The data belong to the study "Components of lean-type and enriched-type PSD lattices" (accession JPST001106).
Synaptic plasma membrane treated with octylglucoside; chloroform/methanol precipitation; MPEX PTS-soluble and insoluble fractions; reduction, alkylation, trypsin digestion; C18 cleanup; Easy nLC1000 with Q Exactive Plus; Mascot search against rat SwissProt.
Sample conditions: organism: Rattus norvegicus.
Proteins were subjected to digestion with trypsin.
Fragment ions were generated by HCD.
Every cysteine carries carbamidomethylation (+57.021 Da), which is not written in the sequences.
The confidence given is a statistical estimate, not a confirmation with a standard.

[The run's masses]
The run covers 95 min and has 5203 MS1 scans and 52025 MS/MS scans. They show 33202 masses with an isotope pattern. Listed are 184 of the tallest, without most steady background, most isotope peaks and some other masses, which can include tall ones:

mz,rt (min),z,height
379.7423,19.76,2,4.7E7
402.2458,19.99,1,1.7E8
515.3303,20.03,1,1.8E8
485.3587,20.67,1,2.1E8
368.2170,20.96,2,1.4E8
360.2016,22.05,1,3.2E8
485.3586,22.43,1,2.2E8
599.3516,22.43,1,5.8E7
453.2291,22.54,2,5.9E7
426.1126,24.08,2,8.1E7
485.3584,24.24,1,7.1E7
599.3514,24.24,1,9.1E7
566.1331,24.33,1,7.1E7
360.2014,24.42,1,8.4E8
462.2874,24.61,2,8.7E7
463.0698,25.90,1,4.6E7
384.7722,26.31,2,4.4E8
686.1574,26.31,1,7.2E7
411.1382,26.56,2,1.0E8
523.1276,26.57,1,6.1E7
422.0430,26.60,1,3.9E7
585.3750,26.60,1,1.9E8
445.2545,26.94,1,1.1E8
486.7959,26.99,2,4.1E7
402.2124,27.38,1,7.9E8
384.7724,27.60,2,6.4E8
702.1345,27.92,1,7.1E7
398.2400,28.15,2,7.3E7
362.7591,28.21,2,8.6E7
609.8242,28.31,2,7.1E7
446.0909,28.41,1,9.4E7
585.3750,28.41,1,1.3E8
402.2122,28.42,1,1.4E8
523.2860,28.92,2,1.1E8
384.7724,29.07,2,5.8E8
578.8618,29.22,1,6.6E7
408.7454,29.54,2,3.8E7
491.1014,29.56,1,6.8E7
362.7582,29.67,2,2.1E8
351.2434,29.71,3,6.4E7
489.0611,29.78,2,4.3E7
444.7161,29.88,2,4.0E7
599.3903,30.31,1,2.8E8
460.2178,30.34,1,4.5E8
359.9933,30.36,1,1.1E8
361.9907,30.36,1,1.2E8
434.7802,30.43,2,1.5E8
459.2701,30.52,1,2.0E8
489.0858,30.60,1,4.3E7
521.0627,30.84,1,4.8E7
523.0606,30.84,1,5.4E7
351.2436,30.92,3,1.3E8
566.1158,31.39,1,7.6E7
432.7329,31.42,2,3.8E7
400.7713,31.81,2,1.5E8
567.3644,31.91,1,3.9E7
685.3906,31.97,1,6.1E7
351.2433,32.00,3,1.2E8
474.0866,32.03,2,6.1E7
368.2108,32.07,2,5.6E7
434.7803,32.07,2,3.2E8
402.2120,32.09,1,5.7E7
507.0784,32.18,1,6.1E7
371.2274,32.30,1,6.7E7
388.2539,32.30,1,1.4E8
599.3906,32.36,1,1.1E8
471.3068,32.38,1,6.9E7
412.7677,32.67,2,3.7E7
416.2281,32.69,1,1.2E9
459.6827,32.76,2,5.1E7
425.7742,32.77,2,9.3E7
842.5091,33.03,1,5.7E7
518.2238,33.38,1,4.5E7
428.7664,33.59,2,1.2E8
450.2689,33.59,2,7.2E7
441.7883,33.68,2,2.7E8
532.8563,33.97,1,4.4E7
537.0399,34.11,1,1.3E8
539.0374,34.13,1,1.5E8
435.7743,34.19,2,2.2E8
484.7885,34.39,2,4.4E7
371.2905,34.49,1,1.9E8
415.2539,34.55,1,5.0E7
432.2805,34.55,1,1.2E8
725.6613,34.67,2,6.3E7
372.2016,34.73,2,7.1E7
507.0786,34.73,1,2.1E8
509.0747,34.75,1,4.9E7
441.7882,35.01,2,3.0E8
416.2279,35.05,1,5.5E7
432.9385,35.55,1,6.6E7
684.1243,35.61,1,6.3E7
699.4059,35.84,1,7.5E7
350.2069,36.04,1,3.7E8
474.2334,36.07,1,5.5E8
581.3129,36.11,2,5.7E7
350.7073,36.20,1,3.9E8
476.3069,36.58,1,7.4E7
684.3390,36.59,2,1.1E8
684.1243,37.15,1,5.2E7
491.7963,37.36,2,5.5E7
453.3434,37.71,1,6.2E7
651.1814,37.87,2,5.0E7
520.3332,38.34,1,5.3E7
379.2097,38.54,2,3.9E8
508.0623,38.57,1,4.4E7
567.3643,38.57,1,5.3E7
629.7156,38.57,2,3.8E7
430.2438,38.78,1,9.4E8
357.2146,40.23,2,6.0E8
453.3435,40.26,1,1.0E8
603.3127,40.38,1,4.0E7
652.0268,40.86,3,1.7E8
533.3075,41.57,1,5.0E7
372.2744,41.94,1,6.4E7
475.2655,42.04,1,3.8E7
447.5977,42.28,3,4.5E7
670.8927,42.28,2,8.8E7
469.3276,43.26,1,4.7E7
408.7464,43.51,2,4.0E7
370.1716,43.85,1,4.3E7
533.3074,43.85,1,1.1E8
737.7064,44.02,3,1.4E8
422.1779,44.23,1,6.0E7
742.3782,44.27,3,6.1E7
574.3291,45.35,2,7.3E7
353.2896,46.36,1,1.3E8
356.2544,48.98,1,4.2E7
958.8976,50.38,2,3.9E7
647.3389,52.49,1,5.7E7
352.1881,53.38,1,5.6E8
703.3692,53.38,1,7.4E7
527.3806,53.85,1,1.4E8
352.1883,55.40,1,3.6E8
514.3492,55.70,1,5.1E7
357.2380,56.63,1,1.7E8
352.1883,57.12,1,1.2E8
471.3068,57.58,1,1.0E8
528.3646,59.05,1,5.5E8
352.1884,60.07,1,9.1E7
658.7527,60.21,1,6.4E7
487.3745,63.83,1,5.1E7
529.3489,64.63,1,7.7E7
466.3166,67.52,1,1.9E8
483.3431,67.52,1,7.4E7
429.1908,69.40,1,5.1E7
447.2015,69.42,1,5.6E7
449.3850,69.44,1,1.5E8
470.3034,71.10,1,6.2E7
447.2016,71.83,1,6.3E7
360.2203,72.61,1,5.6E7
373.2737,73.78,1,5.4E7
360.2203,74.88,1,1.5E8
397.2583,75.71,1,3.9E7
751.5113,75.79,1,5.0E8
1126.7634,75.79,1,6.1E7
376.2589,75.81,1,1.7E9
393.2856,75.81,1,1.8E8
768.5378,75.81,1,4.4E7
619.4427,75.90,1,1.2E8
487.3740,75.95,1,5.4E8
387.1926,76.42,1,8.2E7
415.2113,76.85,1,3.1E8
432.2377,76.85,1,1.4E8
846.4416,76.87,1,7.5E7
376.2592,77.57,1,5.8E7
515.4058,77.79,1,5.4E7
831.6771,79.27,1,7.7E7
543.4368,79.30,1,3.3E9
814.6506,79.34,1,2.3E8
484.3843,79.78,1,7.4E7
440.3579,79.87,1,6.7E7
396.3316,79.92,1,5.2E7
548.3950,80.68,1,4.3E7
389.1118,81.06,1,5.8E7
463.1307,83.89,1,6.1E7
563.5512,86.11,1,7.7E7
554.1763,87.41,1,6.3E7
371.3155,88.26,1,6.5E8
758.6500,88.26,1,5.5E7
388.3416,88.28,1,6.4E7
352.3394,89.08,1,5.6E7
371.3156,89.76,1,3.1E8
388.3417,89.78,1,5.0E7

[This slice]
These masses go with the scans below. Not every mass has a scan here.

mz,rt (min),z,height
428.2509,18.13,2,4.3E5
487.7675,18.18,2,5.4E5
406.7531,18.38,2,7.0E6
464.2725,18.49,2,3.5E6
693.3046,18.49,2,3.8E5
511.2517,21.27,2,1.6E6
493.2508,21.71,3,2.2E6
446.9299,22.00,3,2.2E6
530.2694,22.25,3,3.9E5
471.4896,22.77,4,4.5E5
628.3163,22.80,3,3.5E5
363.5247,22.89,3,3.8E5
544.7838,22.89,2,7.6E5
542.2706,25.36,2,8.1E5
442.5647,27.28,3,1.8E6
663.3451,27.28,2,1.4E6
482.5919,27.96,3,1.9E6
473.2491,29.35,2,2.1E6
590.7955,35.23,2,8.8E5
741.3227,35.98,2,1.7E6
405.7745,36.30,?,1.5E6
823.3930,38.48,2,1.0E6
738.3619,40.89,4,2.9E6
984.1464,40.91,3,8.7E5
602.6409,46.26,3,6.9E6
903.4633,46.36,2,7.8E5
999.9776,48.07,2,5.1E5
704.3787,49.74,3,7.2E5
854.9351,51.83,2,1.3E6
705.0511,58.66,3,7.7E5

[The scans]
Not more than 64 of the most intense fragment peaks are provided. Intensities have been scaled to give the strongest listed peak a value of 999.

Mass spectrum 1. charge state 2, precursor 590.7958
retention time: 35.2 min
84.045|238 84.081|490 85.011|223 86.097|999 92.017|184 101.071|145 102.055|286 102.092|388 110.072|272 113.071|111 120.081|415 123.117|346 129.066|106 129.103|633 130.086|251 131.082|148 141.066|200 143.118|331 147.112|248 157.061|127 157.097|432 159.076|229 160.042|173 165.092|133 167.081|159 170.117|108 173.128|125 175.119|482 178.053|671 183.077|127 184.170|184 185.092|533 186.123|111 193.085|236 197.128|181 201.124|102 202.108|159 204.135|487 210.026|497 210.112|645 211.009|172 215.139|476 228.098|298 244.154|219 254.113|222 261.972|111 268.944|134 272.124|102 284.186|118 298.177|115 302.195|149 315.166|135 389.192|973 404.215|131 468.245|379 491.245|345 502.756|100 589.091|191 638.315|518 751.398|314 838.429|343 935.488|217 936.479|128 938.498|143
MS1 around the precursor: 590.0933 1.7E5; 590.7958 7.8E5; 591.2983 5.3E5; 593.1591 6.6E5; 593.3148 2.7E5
Fragment ions: 84.045 [E-H2O immonium], 84.081 [K-NH3 immonium], 86.097 [L/I immonium], 102.055 [E immonium], 120.081 [F immonium], 129.103 [y1-H2O], 130.086 [y1-NH3], 131.082 [a2], 141.066 [b2-H2O], 147.112 [y1], 159.076 [b2], 186.123 [y2-H2O], 204.135 [y2], 228.098 [b3-H2O], 254.113 [SSP-H2O internal], 272.124 [SSP internal], 298.177 [PSL internal], 315.166 [y3-H2O], 404.215 [y4], 468.245 [y9 2+], 491.245 [y5], 502.756 [y10-H2O 2+], 638.315 [y6], 751.398 [y7], 838.429 [y8], 935.488 [y9]
Candidate: ASSPSLFSAEGK, probability 99%

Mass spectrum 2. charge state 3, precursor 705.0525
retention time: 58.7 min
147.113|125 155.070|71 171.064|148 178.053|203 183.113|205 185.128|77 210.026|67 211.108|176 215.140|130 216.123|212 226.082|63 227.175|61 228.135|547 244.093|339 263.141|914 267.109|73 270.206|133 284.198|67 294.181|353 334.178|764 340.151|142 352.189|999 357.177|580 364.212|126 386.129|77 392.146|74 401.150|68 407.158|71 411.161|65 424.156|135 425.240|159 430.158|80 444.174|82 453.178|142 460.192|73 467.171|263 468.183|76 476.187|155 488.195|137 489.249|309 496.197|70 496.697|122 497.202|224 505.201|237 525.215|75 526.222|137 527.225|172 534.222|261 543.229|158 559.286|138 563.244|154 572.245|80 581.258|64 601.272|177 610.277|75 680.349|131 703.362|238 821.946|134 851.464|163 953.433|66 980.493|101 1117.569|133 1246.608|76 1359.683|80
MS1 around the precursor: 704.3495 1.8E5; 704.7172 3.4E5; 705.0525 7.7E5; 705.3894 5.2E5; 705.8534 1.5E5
Fragment ions: 147.113 [y1], 211.108 [b2-NH3], 228.135 [b2], 284.198 [LAV internal], 294.181 [y2], 340.151 [b3-NH3], 357.177 [b3], 559.286 [y10 2+], 680.349 [y12 2+], 821.946 [y15 2+], 851.464 [y8], 1117.569 [y10], 1246.608 [y11], 1359.683 [y12]
Candidate: INEILAVLEHEAQSSALFK as its M+1 isotope, probability 99%

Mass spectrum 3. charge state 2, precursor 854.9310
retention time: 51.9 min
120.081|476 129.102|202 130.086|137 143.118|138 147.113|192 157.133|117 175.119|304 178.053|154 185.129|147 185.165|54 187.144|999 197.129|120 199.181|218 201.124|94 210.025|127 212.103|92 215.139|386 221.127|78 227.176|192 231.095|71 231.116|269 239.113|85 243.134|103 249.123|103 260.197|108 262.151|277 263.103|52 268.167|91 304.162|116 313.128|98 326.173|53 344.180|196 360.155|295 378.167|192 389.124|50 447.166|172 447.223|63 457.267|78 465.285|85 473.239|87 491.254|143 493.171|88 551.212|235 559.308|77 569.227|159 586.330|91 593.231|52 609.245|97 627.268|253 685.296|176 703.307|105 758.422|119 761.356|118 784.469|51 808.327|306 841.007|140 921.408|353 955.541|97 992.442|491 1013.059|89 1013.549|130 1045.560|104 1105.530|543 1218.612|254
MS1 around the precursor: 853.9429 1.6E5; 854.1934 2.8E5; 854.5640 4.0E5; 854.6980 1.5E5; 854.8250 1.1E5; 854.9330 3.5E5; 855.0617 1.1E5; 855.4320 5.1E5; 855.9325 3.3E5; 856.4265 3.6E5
Fragment ions: 120.081 [F immonium], 175.119 [y1], 221.127 [a2], 231.116 [b2-H2O], 249.123 [b2], 304.162 [y2], 326.173 [TEL-H2O internal], 344.180 [TEL internal], 360.155 [b3-H2O], 378.167 [b3], 457.267 [TELL internal], 473.239 [b4-H2O], 491.254 [b4], 586.330 [b5-H2O], 593.231 [y4], 808.327 [y6], 921.408 [y7], 992.442 [y8], 1105.530 [y9], 1218.612 [y10]
Candidate: FTELLLAITNCEER, probability 99%

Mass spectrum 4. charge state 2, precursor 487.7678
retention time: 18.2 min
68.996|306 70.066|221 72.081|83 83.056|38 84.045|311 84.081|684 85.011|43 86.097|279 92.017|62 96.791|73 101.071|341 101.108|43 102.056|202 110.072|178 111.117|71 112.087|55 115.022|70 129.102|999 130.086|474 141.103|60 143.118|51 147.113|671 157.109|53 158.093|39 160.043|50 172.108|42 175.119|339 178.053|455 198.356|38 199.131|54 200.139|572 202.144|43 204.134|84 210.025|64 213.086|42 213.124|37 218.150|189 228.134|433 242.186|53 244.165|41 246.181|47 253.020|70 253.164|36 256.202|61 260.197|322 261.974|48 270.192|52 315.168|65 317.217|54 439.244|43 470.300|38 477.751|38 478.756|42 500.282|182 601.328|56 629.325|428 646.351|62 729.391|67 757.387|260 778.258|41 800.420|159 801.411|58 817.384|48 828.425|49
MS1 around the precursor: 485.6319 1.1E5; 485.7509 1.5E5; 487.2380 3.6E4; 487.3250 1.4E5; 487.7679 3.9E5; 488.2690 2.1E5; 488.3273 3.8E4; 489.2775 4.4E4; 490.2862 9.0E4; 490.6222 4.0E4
Fragment ions: 84.045 [E-H2O immonium], 84.081 [K-NH3 immonium], 86.097 [L/I immonium], 101.071 [Q immonium], 101.108 [K immonium], 102.056 [E immonium], 112.087 [R-NH3 immonium], 129.102 [y1-H2O], 130.086 [y1-NH3], 147.113 [y1], 200.139 [y2-H2O], 218.150 [y2], 253.164 [b2-NH3], 270.192 [b2], 315.168 [b5 2+], 500.282 [b4], 601.328 [a5], 629.325 [b5], 729.391 [a6], 757.387 [b6], 800.420 [y7-H2O], 828.425 [b7]
Candidate: RLTEEQAK, probability 95%

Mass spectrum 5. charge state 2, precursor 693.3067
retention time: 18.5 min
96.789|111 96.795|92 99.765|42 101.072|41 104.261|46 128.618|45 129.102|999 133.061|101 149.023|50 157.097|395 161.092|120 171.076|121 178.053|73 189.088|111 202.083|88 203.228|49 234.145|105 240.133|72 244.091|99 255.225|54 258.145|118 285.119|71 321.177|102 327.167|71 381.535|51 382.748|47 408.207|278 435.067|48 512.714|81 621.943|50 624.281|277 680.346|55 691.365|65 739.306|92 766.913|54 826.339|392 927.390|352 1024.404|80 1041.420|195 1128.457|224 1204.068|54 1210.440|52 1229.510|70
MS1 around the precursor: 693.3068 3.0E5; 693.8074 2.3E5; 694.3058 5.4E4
Fragment ions: 129.102 [a2], 157.097 [b2], 161.092 [TS-CO internal], 171.076 [TS-H2O internal], 189.088 [TS internal], 202.083 [SN internal], 234.145 [y2], 240.133 [b3-H2O], 258.145 [b3], 321.177 [y3], 327.167 [b4-H2O], 408.207 [y4], 512.714 [y10-NH3 2+], 624.281 [y6], 739.306 [y7], 826.339 [y8], 927.390 [y9], 1024.404 [y10-NH3], 1041.420 [y10], 1128.457 [y11], 1229.510 [y12]
Candidate: GVTSNTSDSESSSK, probability 99%

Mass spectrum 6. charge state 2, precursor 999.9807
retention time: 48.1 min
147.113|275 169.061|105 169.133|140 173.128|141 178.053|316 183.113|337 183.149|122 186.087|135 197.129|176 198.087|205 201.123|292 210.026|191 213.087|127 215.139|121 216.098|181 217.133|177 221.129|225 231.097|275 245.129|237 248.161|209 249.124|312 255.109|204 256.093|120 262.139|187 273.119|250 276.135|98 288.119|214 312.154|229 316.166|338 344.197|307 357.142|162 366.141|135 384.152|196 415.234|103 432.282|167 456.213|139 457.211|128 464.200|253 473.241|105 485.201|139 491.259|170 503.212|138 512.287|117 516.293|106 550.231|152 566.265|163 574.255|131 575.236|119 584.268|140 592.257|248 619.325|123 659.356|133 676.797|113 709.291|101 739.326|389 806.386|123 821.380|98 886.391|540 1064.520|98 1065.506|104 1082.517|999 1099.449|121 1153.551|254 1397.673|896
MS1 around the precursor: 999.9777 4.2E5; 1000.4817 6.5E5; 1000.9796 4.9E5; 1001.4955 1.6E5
Fragment ions: 147.113 [y1], 169.133 [PV-CO internal], 173.128 [a2], 183.113 [b2-H2O], 197.129 [PV internal], 198.087 [SQ-H2O internal], 201.123 [b2], 213.087 [TE-H2O internal], 216.098 [SQ internal], 217.133 [PF-CO internal], 231.097 [TE internal], 245.129 [PF internal], 255.109 [GSQ-H2O internal], 262.139 [y2], 273.119 [GSQ internal], 276.135 [FQ internal], 288.119 [TEG internal], 312.154 [b3-H2O], 316.166 [PFA internal], 344.197 [PVF internal], 415.234 [FAPV internal], 456.213 [b5-H2O], 464.200 [y4], 512.287 [PFAPV internal], 575.236 [y5-NH3], 584.268 [b6-H2O], 592.257 [y5], 619.325 [PVFFQ internal], 659.356 [PFAPVF internal], 739.326 [y6], 886.391 [y7], 1082.517 [y9], 1153.551 [y10], 1397.673 [y12]
Candidate: VTEGSQPFAPVFFQSDDK, probability 99%

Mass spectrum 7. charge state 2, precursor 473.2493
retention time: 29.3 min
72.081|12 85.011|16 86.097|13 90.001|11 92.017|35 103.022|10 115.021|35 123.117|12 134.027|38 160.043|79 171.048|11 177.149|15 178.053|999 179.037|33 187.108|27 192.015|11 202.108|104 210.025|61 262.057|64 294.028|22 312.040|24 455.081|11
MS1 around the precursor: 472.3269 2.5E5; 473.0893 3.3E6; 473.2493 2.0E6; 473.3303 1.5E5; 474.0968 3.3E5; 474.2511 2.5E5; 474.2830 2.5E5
Fragment ions: 72.081 [V immonium], 86.097 [L/I immonium], 187.108 [a2]
Candidate: DVVEINEK, probability 60%

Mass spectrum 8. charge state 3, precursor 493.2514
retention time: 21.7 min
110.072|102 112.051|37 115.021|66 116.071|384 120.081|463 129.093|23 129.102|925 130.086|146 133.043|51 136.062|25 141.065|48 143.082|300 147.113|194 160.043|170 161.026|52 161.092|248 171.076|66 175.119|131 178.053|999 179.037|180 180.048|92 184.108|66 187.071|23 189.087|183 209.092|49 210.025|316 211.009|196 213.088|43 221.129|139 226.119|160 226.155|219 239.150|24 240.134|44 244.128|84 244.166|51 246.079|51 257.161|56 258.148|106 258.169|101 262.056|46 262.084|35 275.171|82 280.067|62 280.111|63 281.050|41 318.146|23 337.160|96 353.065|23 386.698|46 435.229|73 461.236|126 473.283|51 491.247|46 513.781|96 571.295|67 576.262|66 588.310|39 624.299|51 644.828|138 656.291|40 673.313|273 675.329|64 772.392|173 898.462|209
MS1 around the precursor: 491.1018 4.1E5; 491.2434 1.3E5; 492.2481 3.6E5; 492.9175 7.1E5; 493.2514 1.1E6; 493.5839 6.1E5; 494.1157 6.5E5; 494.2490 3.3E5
Fragment ions: 120.081 [F immonium], 129.102 [y1-H2O], 130.086 [y1-NH3], 147.113 [y1], 161.092 [a2], 171.076 [b2-H2O], 189.087 [b2], 257.161 [y2-H2O], 258.148 [y2-NH3], 275.171 [y2], 318.146 [b3-H2O], 337.160 [y6 2+], 461.236 [y4], 513.781 [y9 2+], 571.295 [y10 2+], 576.262 [y5], 624.299 [PKPDGE internal], 644.828 [y11 2+], 656.291 [y6-NH3], 673.313 [y6], 898.462 [y8]
Candidate: STFDKPKPDGEQK as its M+1 isotope, probability 99%

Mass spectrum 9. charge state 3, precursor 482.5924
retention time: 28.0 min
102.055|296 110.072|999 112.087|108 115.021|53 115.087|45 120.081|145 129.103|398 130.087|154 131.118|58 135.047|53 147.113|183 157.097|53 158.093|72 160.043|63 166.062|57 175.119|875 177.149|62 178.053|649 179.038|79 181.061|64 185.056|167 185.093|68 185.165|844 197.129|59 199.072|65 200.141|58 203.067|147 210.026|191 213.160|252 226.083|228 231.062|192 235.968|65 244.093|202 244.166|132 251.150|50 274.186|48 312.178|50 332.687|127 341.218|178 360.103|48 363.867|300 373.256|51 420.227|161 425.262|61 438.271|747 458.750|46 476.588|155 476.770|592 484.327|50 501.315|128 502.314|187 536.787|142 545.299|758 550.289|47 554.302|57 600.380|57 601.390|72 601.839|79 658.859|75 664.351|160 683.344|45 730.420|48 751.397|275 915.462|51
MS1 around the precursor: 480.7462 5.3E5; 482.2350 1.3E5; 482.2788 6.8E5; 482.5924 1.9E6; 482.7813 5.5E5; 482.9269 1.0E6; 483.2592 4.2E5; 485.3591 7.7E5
Fragment ions: 102.055 [a1], 110.072 [H immonium], 112.087 [R-NH3 immonium], 158.093 [y1-NH3], 175.119 [y1], 226.083 [b2-H2O], 244.093 [b2], 251.150 [IH internal], 312.178 [y2], 363.867 [y8 3+], 420.227 [y6 2+], 425.262 [y3], 476.588 [precursor-H2O 3+], 476.770 [y7 2+], 536.787 [y8-NH3 2+], 545.299 [y8 2+], 554.302 [y4], 601.839 [y9 2+], 658.859 [y10 2+], 683.344 [y5]
Candidate: ENIHLREELHR, probability 99%

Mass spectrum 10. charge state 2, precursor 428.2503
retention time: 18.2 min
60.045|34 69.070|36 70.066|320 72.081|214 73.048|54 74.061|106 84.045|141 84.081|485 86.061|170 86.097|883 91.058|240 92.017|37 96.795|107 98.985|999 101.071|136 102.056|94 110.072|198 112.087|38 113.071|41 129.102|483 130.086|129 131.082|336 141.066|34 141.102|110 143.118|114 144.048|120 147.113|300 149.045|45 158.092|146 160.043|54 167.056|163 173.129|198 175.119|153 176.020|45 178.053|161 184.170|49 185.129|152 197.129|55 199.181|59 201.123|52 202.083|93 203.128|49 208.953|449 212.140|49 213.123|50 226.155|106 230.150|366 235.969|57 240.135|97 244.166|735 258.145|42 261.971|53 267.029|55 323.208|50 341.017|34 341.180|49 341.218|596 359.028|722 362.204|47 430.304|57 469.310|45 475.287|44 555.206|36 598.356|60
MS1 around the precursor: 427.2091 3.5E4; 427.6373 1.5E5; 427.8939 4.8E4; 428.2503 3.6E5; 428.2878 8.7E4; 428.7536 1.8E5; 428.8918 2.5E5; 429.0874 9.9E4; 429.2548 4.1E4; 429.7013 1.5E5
Fragment ions: 70.066 [P immonium], 84.045 [E-H2O immonium], 84.081 [K-NH3 immonium], 102.056 [E immonium], 129.102 [y1-H2O], 130.086 [y1-NH3], 147.113 [y1], 226.155 [y2-H2O], 230.150 [a2], 240.135 [b2-H2O], 244.166 [y2], 258.145 [b2], 323.208 [y3-H2O], 341.218 [y3], 598.356 [y5]
Candidate: KEKEPPK, probability 80%

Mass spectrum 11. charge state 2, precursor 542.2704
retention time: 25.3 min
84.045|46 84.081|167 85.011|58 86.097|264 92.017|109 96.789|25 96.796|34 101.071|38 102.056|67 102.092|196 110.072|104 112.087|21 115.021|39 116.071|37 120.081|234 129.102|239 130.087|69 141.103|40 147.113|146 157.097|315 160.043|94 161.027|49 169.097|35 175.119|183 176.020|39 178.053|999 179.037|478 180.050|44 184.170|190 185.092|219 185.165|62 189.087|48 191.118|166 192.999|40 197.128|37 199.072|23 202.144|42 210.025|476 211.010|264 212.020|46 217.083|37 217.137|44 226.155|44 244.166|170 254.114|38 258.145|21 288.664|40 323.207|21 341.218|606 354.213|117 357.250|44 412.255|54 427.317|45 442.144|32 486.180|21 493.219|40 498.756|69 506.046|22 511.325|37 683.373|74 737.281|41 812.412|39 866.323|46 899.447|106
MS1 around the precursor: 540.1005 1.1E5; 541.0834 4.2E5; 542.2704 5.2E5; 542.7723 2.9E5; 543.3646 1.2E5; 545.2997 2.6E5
Fragment ions: 84.045 [E-H2O immonium], 84.081 [K-NH3 immonium], 102.056 [E immonium], 129.102 [y1-H2O], 130.087 [y1-NH3], 147.113 [y1], 157.097 [a2], 185.092 [b2], 226.155 [y2-H2O], 244.166 [y2], 254.114 [b3-H2O], 323.207 [y3-H2O], 341.218 [y3], 412.255 [y4], 486.180 [PSEGD internal], 498.756 [y10 2+], 511.325 [y5], 683.373 [y7], 812.412 [y8], 899.447 [y9]
Candidate: SPSEGDVAPPK, probability 99%

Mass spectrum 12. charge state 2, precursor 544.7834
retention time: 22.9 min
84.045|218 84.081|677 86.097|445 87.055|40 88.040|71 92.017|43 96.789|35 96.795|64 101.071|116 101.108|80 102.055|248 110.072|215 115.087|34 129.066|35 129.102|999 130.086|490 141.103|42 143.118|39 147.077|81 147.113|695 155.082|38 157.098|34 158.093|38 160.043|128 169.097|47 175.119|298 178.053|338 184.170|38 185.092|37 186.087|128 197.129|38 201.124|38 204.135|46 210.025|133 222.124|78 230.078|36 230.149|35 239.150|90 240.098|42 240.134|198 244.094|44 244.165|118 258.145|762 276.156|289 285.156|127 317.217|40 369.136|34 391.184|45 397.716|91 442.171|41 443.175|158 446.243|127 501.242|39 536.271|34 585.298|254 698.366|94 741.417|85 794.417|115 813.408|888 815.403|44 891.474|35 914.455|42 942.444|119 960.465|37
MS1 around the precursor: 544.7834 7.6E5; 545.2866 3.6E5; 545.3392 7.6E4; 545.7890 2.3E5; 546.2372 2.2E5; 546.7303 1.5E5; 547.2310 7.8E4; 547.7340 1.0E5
Fragment ions: 84.045 [E-H2O immonium], 84.081 [K-NH3 immonium], 86.097 [L/I immonium], 88.040 [D immonium], 101.108 [K immonium], 102.055 [E immonium], 129.102 [y1-H2O], 130.086 [y1-NH3], 147.113 [y1], 239.150 [b2-NH3], 258.145 [y2-H2O], 276.156 [y2], 391.184 [y3], 536.271 [precursor-NH3 2+], 585.298 [b5], 813.408 [b7], 914.455 [a8], 942.444 [b8]
Candidate: VREAELDEK, probability 95%

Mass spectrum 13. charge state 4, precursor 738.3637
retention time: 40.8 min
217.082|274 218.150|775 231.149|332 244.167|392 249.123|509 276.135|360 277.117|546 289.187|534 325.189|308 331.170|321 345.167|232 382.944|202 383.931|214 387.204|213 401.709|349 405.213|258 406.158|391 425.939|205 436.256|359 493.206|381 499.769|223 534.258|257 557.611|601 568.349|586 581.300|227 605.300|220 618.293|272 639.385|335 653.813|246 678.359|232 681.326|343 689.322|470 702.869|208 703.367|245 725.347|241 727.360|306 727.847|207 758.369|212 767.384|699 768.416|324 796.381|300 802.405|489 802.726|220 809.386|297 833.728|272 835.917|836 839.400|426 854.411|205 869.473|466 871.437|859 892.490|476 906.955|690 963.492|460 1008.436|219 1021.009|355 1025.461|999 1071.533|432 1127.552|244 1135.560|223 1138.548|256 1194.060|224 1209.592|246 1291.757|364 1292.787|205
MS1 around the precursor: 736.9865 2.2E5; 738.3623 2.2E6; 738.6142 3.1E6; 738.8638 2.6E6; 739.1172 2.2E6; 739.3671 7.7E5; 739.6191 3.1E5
Fragment ions: 217.082 [TD internal], 218.150 [y2], 249.123 [FE-CO internal], 276.135 [FQ internal], 277.117 [FE internal], 289.187 [y3], 331.170 [y6-NH3 2+], 387.204 [b3-H2O], 405.213 [b3], 436.256 [y4], 534.258 [b4], 557.611 [y14 3+], 581.300 [y15 3+], 605.300 [b10 2+], 678.359 [y6], 681.326 [b5], 702.869 [y12 2+], 703.367 [y12 2+ M+1], 725.347 [b18 3+], 758.369 [b19 3+], 767.384 [y13 2+], 796.381 [b20 3+], 809.386 [b6], 835.917 [y14 2+], 871.437 [y15 2+], 906.955 [y16 2+], 963.492 [y17 2+], 1008.436 [b8-NH3], 1021.009 [y18 2+], 1025.461 [b8], 1071.533 [y19 2+], 1135.560 [y20 2+], 1138.548 [b9], 1194.060 [b20 2+], 1209.592 [b10]
Candidate: KFEEFQTDLAAHEERVNEVNQFAAK, probability 99%

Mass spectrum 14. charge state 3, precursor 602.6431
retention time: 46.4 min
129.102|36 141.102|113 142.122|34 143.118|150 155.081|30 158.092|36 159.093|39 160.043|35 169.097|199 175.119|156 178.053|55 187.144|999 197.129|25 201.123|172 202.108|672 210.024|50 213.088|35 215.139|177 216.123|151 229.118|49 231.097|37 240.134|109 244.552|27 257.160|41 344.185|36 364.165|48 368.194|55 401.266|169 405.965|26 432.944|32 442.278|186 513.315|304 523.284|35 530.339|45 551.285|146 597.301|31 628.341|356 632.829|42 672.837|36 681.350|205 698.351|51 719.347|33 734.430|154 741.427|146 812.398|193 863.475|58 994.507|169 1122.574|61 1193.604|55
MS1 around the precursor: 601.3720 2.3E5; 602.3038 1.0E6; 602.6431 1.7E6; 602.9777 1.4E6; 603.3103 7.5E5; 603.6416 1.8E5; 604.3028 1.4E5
Fragment ions: 129.102 [y1-H2O], 187.144 [a2], 197.129 [b2-H2O], 215.139 [b2], 240.134 [PAA internal], 257.160 [y4-NH3 2+], 344.185 [b3], 368.194 [PAAQ internal], 513.315 [y4-NH3], 530.339 [y4], 597.301 [y10 2+], 632.829 [y11 2+], 672.837 [y12-NH3 2+], 681.350 [y12 2+], 734.430 [y6], 863.475 [y7], 994.507 [y8], 1122.574 [y9], 1193.604 [y10]
Candidate: TLETPAAQMEGFLNRK, probability 99%

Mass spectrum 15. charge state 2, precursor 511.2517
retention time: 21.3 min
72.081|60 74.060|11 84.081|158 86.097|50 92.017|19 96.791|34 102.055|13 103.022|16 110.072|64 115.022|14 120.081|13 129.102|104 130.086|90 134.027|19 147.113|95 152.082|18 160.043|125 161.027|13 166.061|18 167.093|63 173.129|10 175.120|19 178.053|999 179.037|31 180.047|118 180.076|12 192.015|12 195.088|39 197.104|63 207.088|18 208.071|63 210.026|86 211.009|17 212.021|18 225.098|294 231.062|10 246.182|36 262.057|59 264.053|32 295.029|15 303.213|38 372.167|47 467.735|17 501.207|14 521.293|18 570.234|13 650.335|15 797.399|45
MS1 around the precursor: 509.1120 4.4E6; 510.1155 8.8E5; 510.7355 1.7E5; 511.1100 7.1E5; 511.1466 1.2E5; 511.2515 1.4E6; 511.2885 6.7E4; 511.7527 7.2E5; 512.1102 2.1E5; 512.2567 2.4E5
Fragment ions: 72.081 [V immonium], 74.060 [T immonium], 84.081 [K-NH3 immonium], 102.055 [E immonium], 110.072 [H immonium], 120.081 [F immonium], 129.102 [y1-H2O], 130.086 [y1-NH3], 147.113 [y1], 197.104 [a2], 207.088 [b2-H2O], 225.098 [b2], 246.182 [y2], 372.167 [b3], 467.735 [y8 2+], 501.207 [b4], 521.293 [y5], 570.234 [b5-H2O], 650.335 [y6], 797.399 [y7]
Candidate: SHFESSTVK, probability 99%

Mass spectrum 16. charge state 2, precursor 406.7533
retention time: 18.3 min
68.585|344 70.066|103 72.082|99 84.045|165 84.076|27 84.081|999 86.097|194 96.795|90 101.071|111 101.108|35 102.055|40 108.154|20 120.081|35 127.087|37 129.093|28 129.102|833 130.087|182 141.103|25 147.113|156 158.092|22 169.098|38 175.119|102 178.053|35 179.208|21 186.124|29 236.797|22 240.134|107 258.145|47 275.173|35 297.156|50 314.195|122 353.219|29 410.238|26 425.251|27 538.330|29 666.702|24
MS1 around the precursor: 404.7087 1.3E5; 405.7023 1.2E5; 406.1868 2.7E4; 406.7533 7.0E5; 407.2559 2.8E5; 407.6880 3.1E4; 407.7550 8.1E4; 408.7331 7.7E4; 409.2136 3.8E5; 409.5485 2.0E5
Fragment ions: 70.066 [P immonium], 84.045 [Q-NH3 immonium], 84.081 [K-NH3 immonium], 86.097 [L/I immonium], 101.071 [Q immonium], 101.108 [a1], 129.102 [y1-H2O], 130.087 [y1-NH3], 147.113 [y1], 169.098 [b2-NH3], 186.124 [b2], 240.134 [PAA internal], 258.145 [y2-NH3], 275.173 [y2], 297.156 [GPAA internal], 314.195 [y6 2+], 353.219 [PAAI internal], 425.251 [b5], 538.330 [b6]
Candidate: KGPAAIQK, probability 60%

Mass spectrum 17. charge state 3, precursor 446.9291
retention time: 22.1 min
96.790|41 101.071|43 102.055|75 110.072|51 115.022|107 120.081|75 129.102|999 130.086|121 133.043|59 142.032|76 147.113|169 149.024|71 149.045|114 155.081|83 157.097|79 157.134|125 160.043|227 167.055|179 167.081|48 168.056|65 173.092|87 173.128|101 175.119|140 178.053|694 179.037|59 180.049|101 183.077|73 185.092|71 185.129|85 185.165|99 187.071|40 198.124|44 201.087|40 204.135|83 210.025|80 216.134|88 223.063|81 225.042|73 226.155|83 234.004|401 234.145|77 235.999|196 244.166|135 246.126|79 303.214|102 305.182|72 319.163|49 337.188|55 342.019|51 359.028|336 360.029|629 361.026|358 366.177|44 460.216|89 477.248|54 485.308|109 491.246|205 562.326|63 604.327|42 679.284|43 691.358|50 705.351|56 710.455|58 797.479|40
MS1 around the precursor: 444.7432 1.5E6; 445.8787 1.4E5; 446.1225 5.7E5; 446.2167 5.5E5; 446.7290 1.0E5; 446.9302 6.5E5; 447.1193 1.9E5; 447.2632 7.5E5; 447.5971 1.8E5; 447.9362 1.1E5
Fragment ions: 129.102 [y1-H2O], 130.086 [y1-NH3], 147.113 [y1], 157.097 [b3 2+], 198.124 [b2-H2O], 216.134 [b2], 485.308 [y5], 562.326 [y12 2+], 710.455 [y7]
Candidate: SKPSAASPKPGALK, probability 90%

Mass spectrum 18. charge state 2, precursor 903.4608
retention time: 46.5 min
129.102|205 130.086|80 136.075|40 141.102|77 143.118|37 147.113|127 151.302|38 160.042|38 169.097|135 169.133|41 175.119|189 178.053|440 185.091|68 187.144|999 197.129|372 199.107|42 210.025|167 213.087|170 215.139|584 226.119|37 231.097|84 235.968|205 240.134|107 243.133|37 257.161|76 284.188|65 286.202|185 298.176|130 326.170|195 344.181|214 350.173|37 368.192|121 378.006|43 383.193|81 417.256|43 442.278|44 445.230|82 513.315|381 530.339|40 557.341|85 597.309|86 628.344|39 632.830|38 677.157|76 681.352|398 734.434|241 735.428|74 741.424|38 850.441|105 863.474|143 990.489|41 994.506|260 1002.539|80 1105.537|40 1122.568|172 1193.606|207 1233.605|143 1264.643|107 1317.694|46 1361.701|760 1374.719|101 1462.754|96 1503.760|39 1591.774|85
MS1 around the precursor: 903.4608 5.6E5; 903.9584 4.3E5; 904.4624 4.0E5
Same neutral mass as scan 14, in a different charge state and at about the same time. Recurring here: that scan's y6, y7, y8, y9, y10, y10 2+, y11 2+ and y12 2+.
Fragment ions: 129.102 [y1-H2O], 130.086 [y1-NH3], 141.102 [PA-CO internal], 147.113 [y1], 169.097 [PA internal], 187.144 [a2], 197.129 [b2-H2O], 199.107 [TP internal], 213.087 [ET-H2O internal], 215.139 [b2], 231.097 [ET internal], 240.134 [PAA internal], 243.133 [LE internal], 326.170 [b3-H2O], 344.181 [b3], 368.192 [PAAQ internal], 417.256 [y3], 445.230 [b4], 513.315 [y4-NH3], 530.339 [y4], 597.309 [y10 2+], 632.830 [y11 2+], 681.352 [y12 2+], 734.434 [y6], 863.474 [y7], 994.506 [y8], 1105.537 [y9-NH3], 1122.568 [y9], 1193.606 [y10], 1264.643 [y11], 1361.701 [y12], 1462.754 [y13], 1591.774 [y14]
Candidate: TLETPAAQMEGFLNRK, probability 99%

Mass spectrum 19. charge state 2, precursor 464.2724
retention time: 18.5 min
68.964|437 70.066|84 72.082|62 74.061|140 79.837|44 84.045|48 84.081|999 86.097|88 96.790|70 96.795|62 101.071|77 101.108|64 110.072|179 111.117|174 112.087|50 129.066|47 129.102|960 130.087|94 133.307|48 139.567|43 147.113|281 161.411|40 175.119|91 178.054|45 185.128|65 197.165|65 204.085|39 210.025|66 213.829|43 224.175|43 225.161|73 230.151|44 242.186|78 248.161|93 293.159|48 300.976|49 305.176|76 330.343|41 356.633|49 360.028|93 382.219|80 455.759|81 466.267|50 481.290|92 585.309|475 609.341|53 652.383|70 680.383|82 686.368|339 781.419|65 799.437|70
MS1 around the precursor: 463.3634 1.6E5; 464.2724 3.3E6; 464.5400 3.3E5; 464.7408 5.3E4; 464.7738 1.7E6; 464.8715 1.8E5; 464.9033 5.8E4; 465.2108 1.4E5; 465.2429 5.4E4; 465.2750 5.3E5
Fragment ions: 70.066 [P immonium], 72.082 [V immonium], 74.061 [T immonium], 84.045 [Q-NH3 immonium], 84.081 [K-NH3 immonium], 101.071 [Q immonium], 101.108 [K immonium], 112.087 [R-NH3 immonium], 129.102 [y1-H2O], 130.087 [y1-NH3], 147.113 [y1], 230.151 [y2-H2O], 248.161 [y2], 305.176 [b6 2+], 382.219 [b4], 455.759 [precursor-NH3 2+], 481.290 [b5], 609.341 [b6], 652.383 [a7], 680.383 [b7], 781.419 [b8]
Candidate: RGPAVQATK, probability 75%

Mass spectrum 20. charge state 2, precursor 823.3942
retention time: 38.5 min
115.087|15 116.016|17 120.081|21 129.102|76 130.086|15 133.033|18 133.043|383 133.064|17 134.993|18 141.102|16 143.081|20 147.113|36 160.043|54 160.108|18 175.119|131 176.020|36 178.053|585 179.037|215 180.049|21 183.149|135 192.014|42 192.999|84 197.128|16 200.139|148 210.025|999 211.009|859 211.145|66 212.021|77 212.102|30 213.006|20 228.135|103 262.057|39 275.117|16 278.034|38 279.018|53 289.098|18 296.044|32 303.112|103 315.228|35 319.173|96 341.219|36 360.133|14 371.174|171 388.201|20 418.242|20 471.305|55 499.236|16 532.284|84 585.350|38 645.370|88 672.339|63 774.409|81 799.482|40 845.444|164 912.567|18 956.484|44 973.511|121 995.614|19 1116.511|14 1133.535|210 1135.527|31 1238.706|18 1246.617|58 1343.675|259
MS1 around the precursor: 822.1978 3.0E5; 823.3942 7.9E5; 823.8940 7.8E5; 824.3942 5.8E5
Fragment ions: 115.087 [a2], 133.043 [C(cam) immonium], 143.081 [b2], 175.119 [y1], 275.117 [a3], 303.112 [b3], 319.173 [y3], 360.133 [CQA internal], 371.174 [CPL internal], 418.242 [y4], 499.236 [PLCQ internal], 532.284 [y5], 645.370 [y6], 672.339 [y12 2+], 774.409 [y7], 845.444 [y8], 956.484 [y9-NH3], 973.511 [y9], 1116.511 [y10-NH3], 1133.535 [y10], 1246.617 [y11], 1343.675 [y12]
Candidate: AACPLCQAELNVGSR, probability 99%

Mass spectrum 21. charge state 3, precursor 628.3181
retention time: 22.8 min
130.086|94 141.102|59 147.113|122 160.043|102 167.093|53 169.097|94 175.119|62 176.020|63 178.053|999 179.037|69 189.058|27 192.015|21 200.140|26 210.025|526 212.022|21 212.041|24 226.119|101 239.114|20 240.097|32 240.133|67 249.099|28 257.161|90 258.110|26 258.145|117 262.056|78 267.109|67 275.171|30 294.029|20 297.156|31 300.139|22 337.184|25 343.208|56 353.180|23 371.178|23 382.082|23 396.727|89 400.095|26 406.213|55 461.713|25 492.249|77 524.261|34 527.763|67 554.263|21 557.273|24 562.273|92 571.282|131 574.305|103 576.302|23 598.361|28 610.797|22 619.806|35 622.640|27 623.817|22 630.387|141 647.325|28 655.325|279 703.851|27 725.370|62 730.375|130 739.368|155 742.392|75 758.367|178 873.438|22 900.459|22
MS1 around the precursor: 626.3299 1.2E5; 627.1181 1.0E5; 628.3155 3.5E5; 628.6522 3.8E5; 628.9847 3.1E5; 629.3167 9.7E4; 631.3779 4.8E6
Fragment ions: 130.086 [y1-NH3], 141.102 [PA-CO internal], 147.113 [y1], 169.097 [PA internal], 226.119 [PQ internal], 239.114 [a2], 240.133 [APA internal], 249.099 [b2-H2O], 257.161 [y2-H2O], 258.145 [y2-NH3], 267.109 [b2], 275.171 [y2], 297.156 [PQA internal], 300.139 [PAM internal], 353.180 [SPAP internal], 371.178 [b6-NH3 2+], 406.213 [y3], 492.249 [b8 2+], 524.261 [b4], 527.763 [b9 2+], 557.273 [y5-NH3], 562.273 [b10-H2O 2+], 571.282 [b10 2+], 574.305 [y5], 610.797 [b11-H2O 2+], 619.806 [b11 2+], 622.640 [precursor-NH3 3+], 655.325 [b12 2+], 703.851 [b13 2+], 725.370 [y7-NH3], 730.375 [a6], 739.368 [b14 2+], 742.392 [y7], 758.367 [b6], 873.438 [y16 2+], 900.459 [y9]
Candidate: HETRPHPQASPAPAMQK, probability 99%

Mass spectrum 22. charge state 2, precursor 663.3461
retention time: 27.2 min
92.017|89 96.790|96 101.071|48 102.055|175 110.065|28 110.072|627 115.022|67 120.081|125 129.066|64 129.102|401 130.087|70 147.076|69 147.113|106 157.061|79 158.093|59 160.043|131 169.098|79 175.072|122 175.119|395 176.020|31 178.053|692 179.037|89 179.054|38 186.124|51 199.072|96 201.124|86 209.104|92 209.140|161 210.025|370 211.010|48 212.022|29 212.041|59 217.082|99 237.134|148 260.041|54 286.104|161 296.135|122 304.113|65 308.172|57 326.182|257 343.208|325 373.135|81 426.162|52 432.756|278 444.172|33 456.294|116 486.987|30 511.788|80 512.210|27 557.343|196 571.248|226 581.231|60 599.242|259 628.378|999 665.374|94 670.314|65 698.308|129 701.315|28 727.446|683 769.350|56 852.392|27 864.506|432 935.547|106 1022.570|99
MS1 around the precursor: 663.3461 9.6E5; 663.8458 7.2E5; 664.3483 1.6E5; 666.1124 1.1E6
Fragment ions: 102.055 [E immonium], 110.072 [H immonium], 147.076 [a2], 157.061 [b2-H2O], 158.093 [y1-NH3], 169.098 [PA internal], 175.072 [b2], 175.119 [y1], 199.072 [SE-H2O internal], 209.104 [AH internal], 209.140 [HV-CO internal], 217.082 [SE internal], 237.134 [HV internal], 286.104 [b3-H2O], 296.135 [SAH internal], 304.113 [b3], 308.172 [AHV internal], 326.182 [y3-NH3], 343.208 [y3], 373.135 [b4-H2O], 432.756 [y8 2+], 444.172 [b5-H2O], 456.294 [y4], 511.788 [y10 2+], 557.343 [y5], 571.248 [a6], 581.231 [b6-H2O], 599.242 [b6], 628.378 [y6], 670.314 [a7], 698.308 [b7], 727.446 [y7], 769.350 [b8], 852.392 [b9-H2O], 864.506 [y8], 935.547 [y9], 1022.570 [y10]
Candidate: SSESAHVATLPAR, probability 99%

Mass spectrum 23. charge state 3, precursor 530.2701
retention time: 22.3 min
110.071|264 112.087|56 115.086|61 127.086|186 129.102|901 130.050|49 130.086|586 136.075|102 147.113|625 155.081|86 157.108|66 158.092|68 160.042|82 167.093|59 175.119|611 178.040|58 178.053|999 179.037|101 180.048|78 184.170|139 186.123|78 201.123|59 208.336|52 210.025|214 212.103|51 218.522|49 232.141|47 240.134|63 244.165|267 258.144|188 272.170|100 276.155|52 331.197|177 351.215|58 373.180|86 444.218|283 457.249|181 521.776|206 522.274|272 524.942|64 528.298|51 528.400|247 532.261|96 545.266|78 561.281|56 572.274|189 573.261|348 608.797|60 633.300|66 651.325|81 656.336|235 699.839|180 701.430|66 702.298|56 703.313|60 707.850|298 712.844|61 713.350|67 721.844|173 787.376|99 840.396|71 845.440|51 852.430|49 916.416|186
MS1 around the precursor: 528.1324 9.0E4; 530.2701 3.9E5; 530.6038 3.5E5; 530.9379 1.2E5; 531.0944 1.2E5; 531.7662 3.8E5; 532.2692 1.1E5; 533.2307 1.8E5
Fragment ions: 112.087 [R-NH3 immonium], 129.102 [y1-H2O], 130.086 [y1-NH3], 147.113 [y1], 351.215 [y6 2+], 373.180 [b3], 444.218 [b4], 545.266 [a5], 572.274 [b10 2+], 573.261 [b5], 701.430 [y6], 702.298 [b6], 707.850 [y13-H2O 2+], 712.844 [b13-H2O 2+], 713.350 [b13-H2O 2+ M+1], 721.844 [b13 2+]
Candidate: RSEAEEGEVRTPTK, probability 99%

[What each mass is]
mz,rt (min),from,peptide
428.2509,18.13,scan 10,KEKEPPK (uncertain)
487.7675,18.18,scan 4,RLTEEQAK
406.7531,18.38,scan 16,KGPAAIQK (uncertain)
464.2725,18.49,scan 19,RGPAVQATK (uncertain)
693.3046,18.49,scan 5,GVTSNTSDSESSSK
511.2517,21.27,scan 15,SHFESSTVK
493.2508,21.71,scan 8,STFDKPKPDGEQK as its M+1 isotope
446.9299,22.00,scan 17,SKPSAASPKPGALK
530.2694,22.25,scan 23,RSEAEEGEVRTPTK
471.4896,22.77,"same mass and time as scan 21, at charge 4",HETRPHPQASPAPAMQK
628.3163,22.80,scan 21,HETRPHPQASPAPAMQK
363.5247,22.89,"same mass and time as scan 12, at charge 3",VREAELDEK
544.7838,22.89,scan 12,VREAELDEK
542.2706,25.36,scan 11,SPSEGDVAPPK
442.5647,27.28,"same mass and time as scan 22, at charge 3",SSESAHVATLPAR
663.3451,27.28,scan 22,SSESAHVATLPAR
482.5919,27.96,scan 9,ENIHLREELHR
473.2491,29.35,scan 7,DVVEINEK (uncertain)
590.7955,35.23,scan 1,ASSPSLFSAEGK
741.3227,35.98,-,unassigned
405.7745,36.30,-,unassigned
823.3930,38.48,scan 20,AACPLCQAELNVGSR
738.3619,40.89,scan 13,KFEEFQTDLAAHEERVNEVNQFAAK
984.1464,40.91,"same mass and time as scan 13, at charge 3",KFEEFQTDLAAHEERVNEVNQFAAK
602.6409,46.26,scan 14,TLETPAAQMEGFLNRK
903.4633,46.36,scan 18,TLETPAAQMEGFLNRK
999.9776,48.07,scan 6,VTEGSQPFAPVFFQSDDK
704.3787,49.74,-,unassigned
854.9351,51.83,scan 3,FTELLLAITNCEER
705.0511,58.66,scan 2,INEILAVLEHEAQSSALFK as its M+1 isotope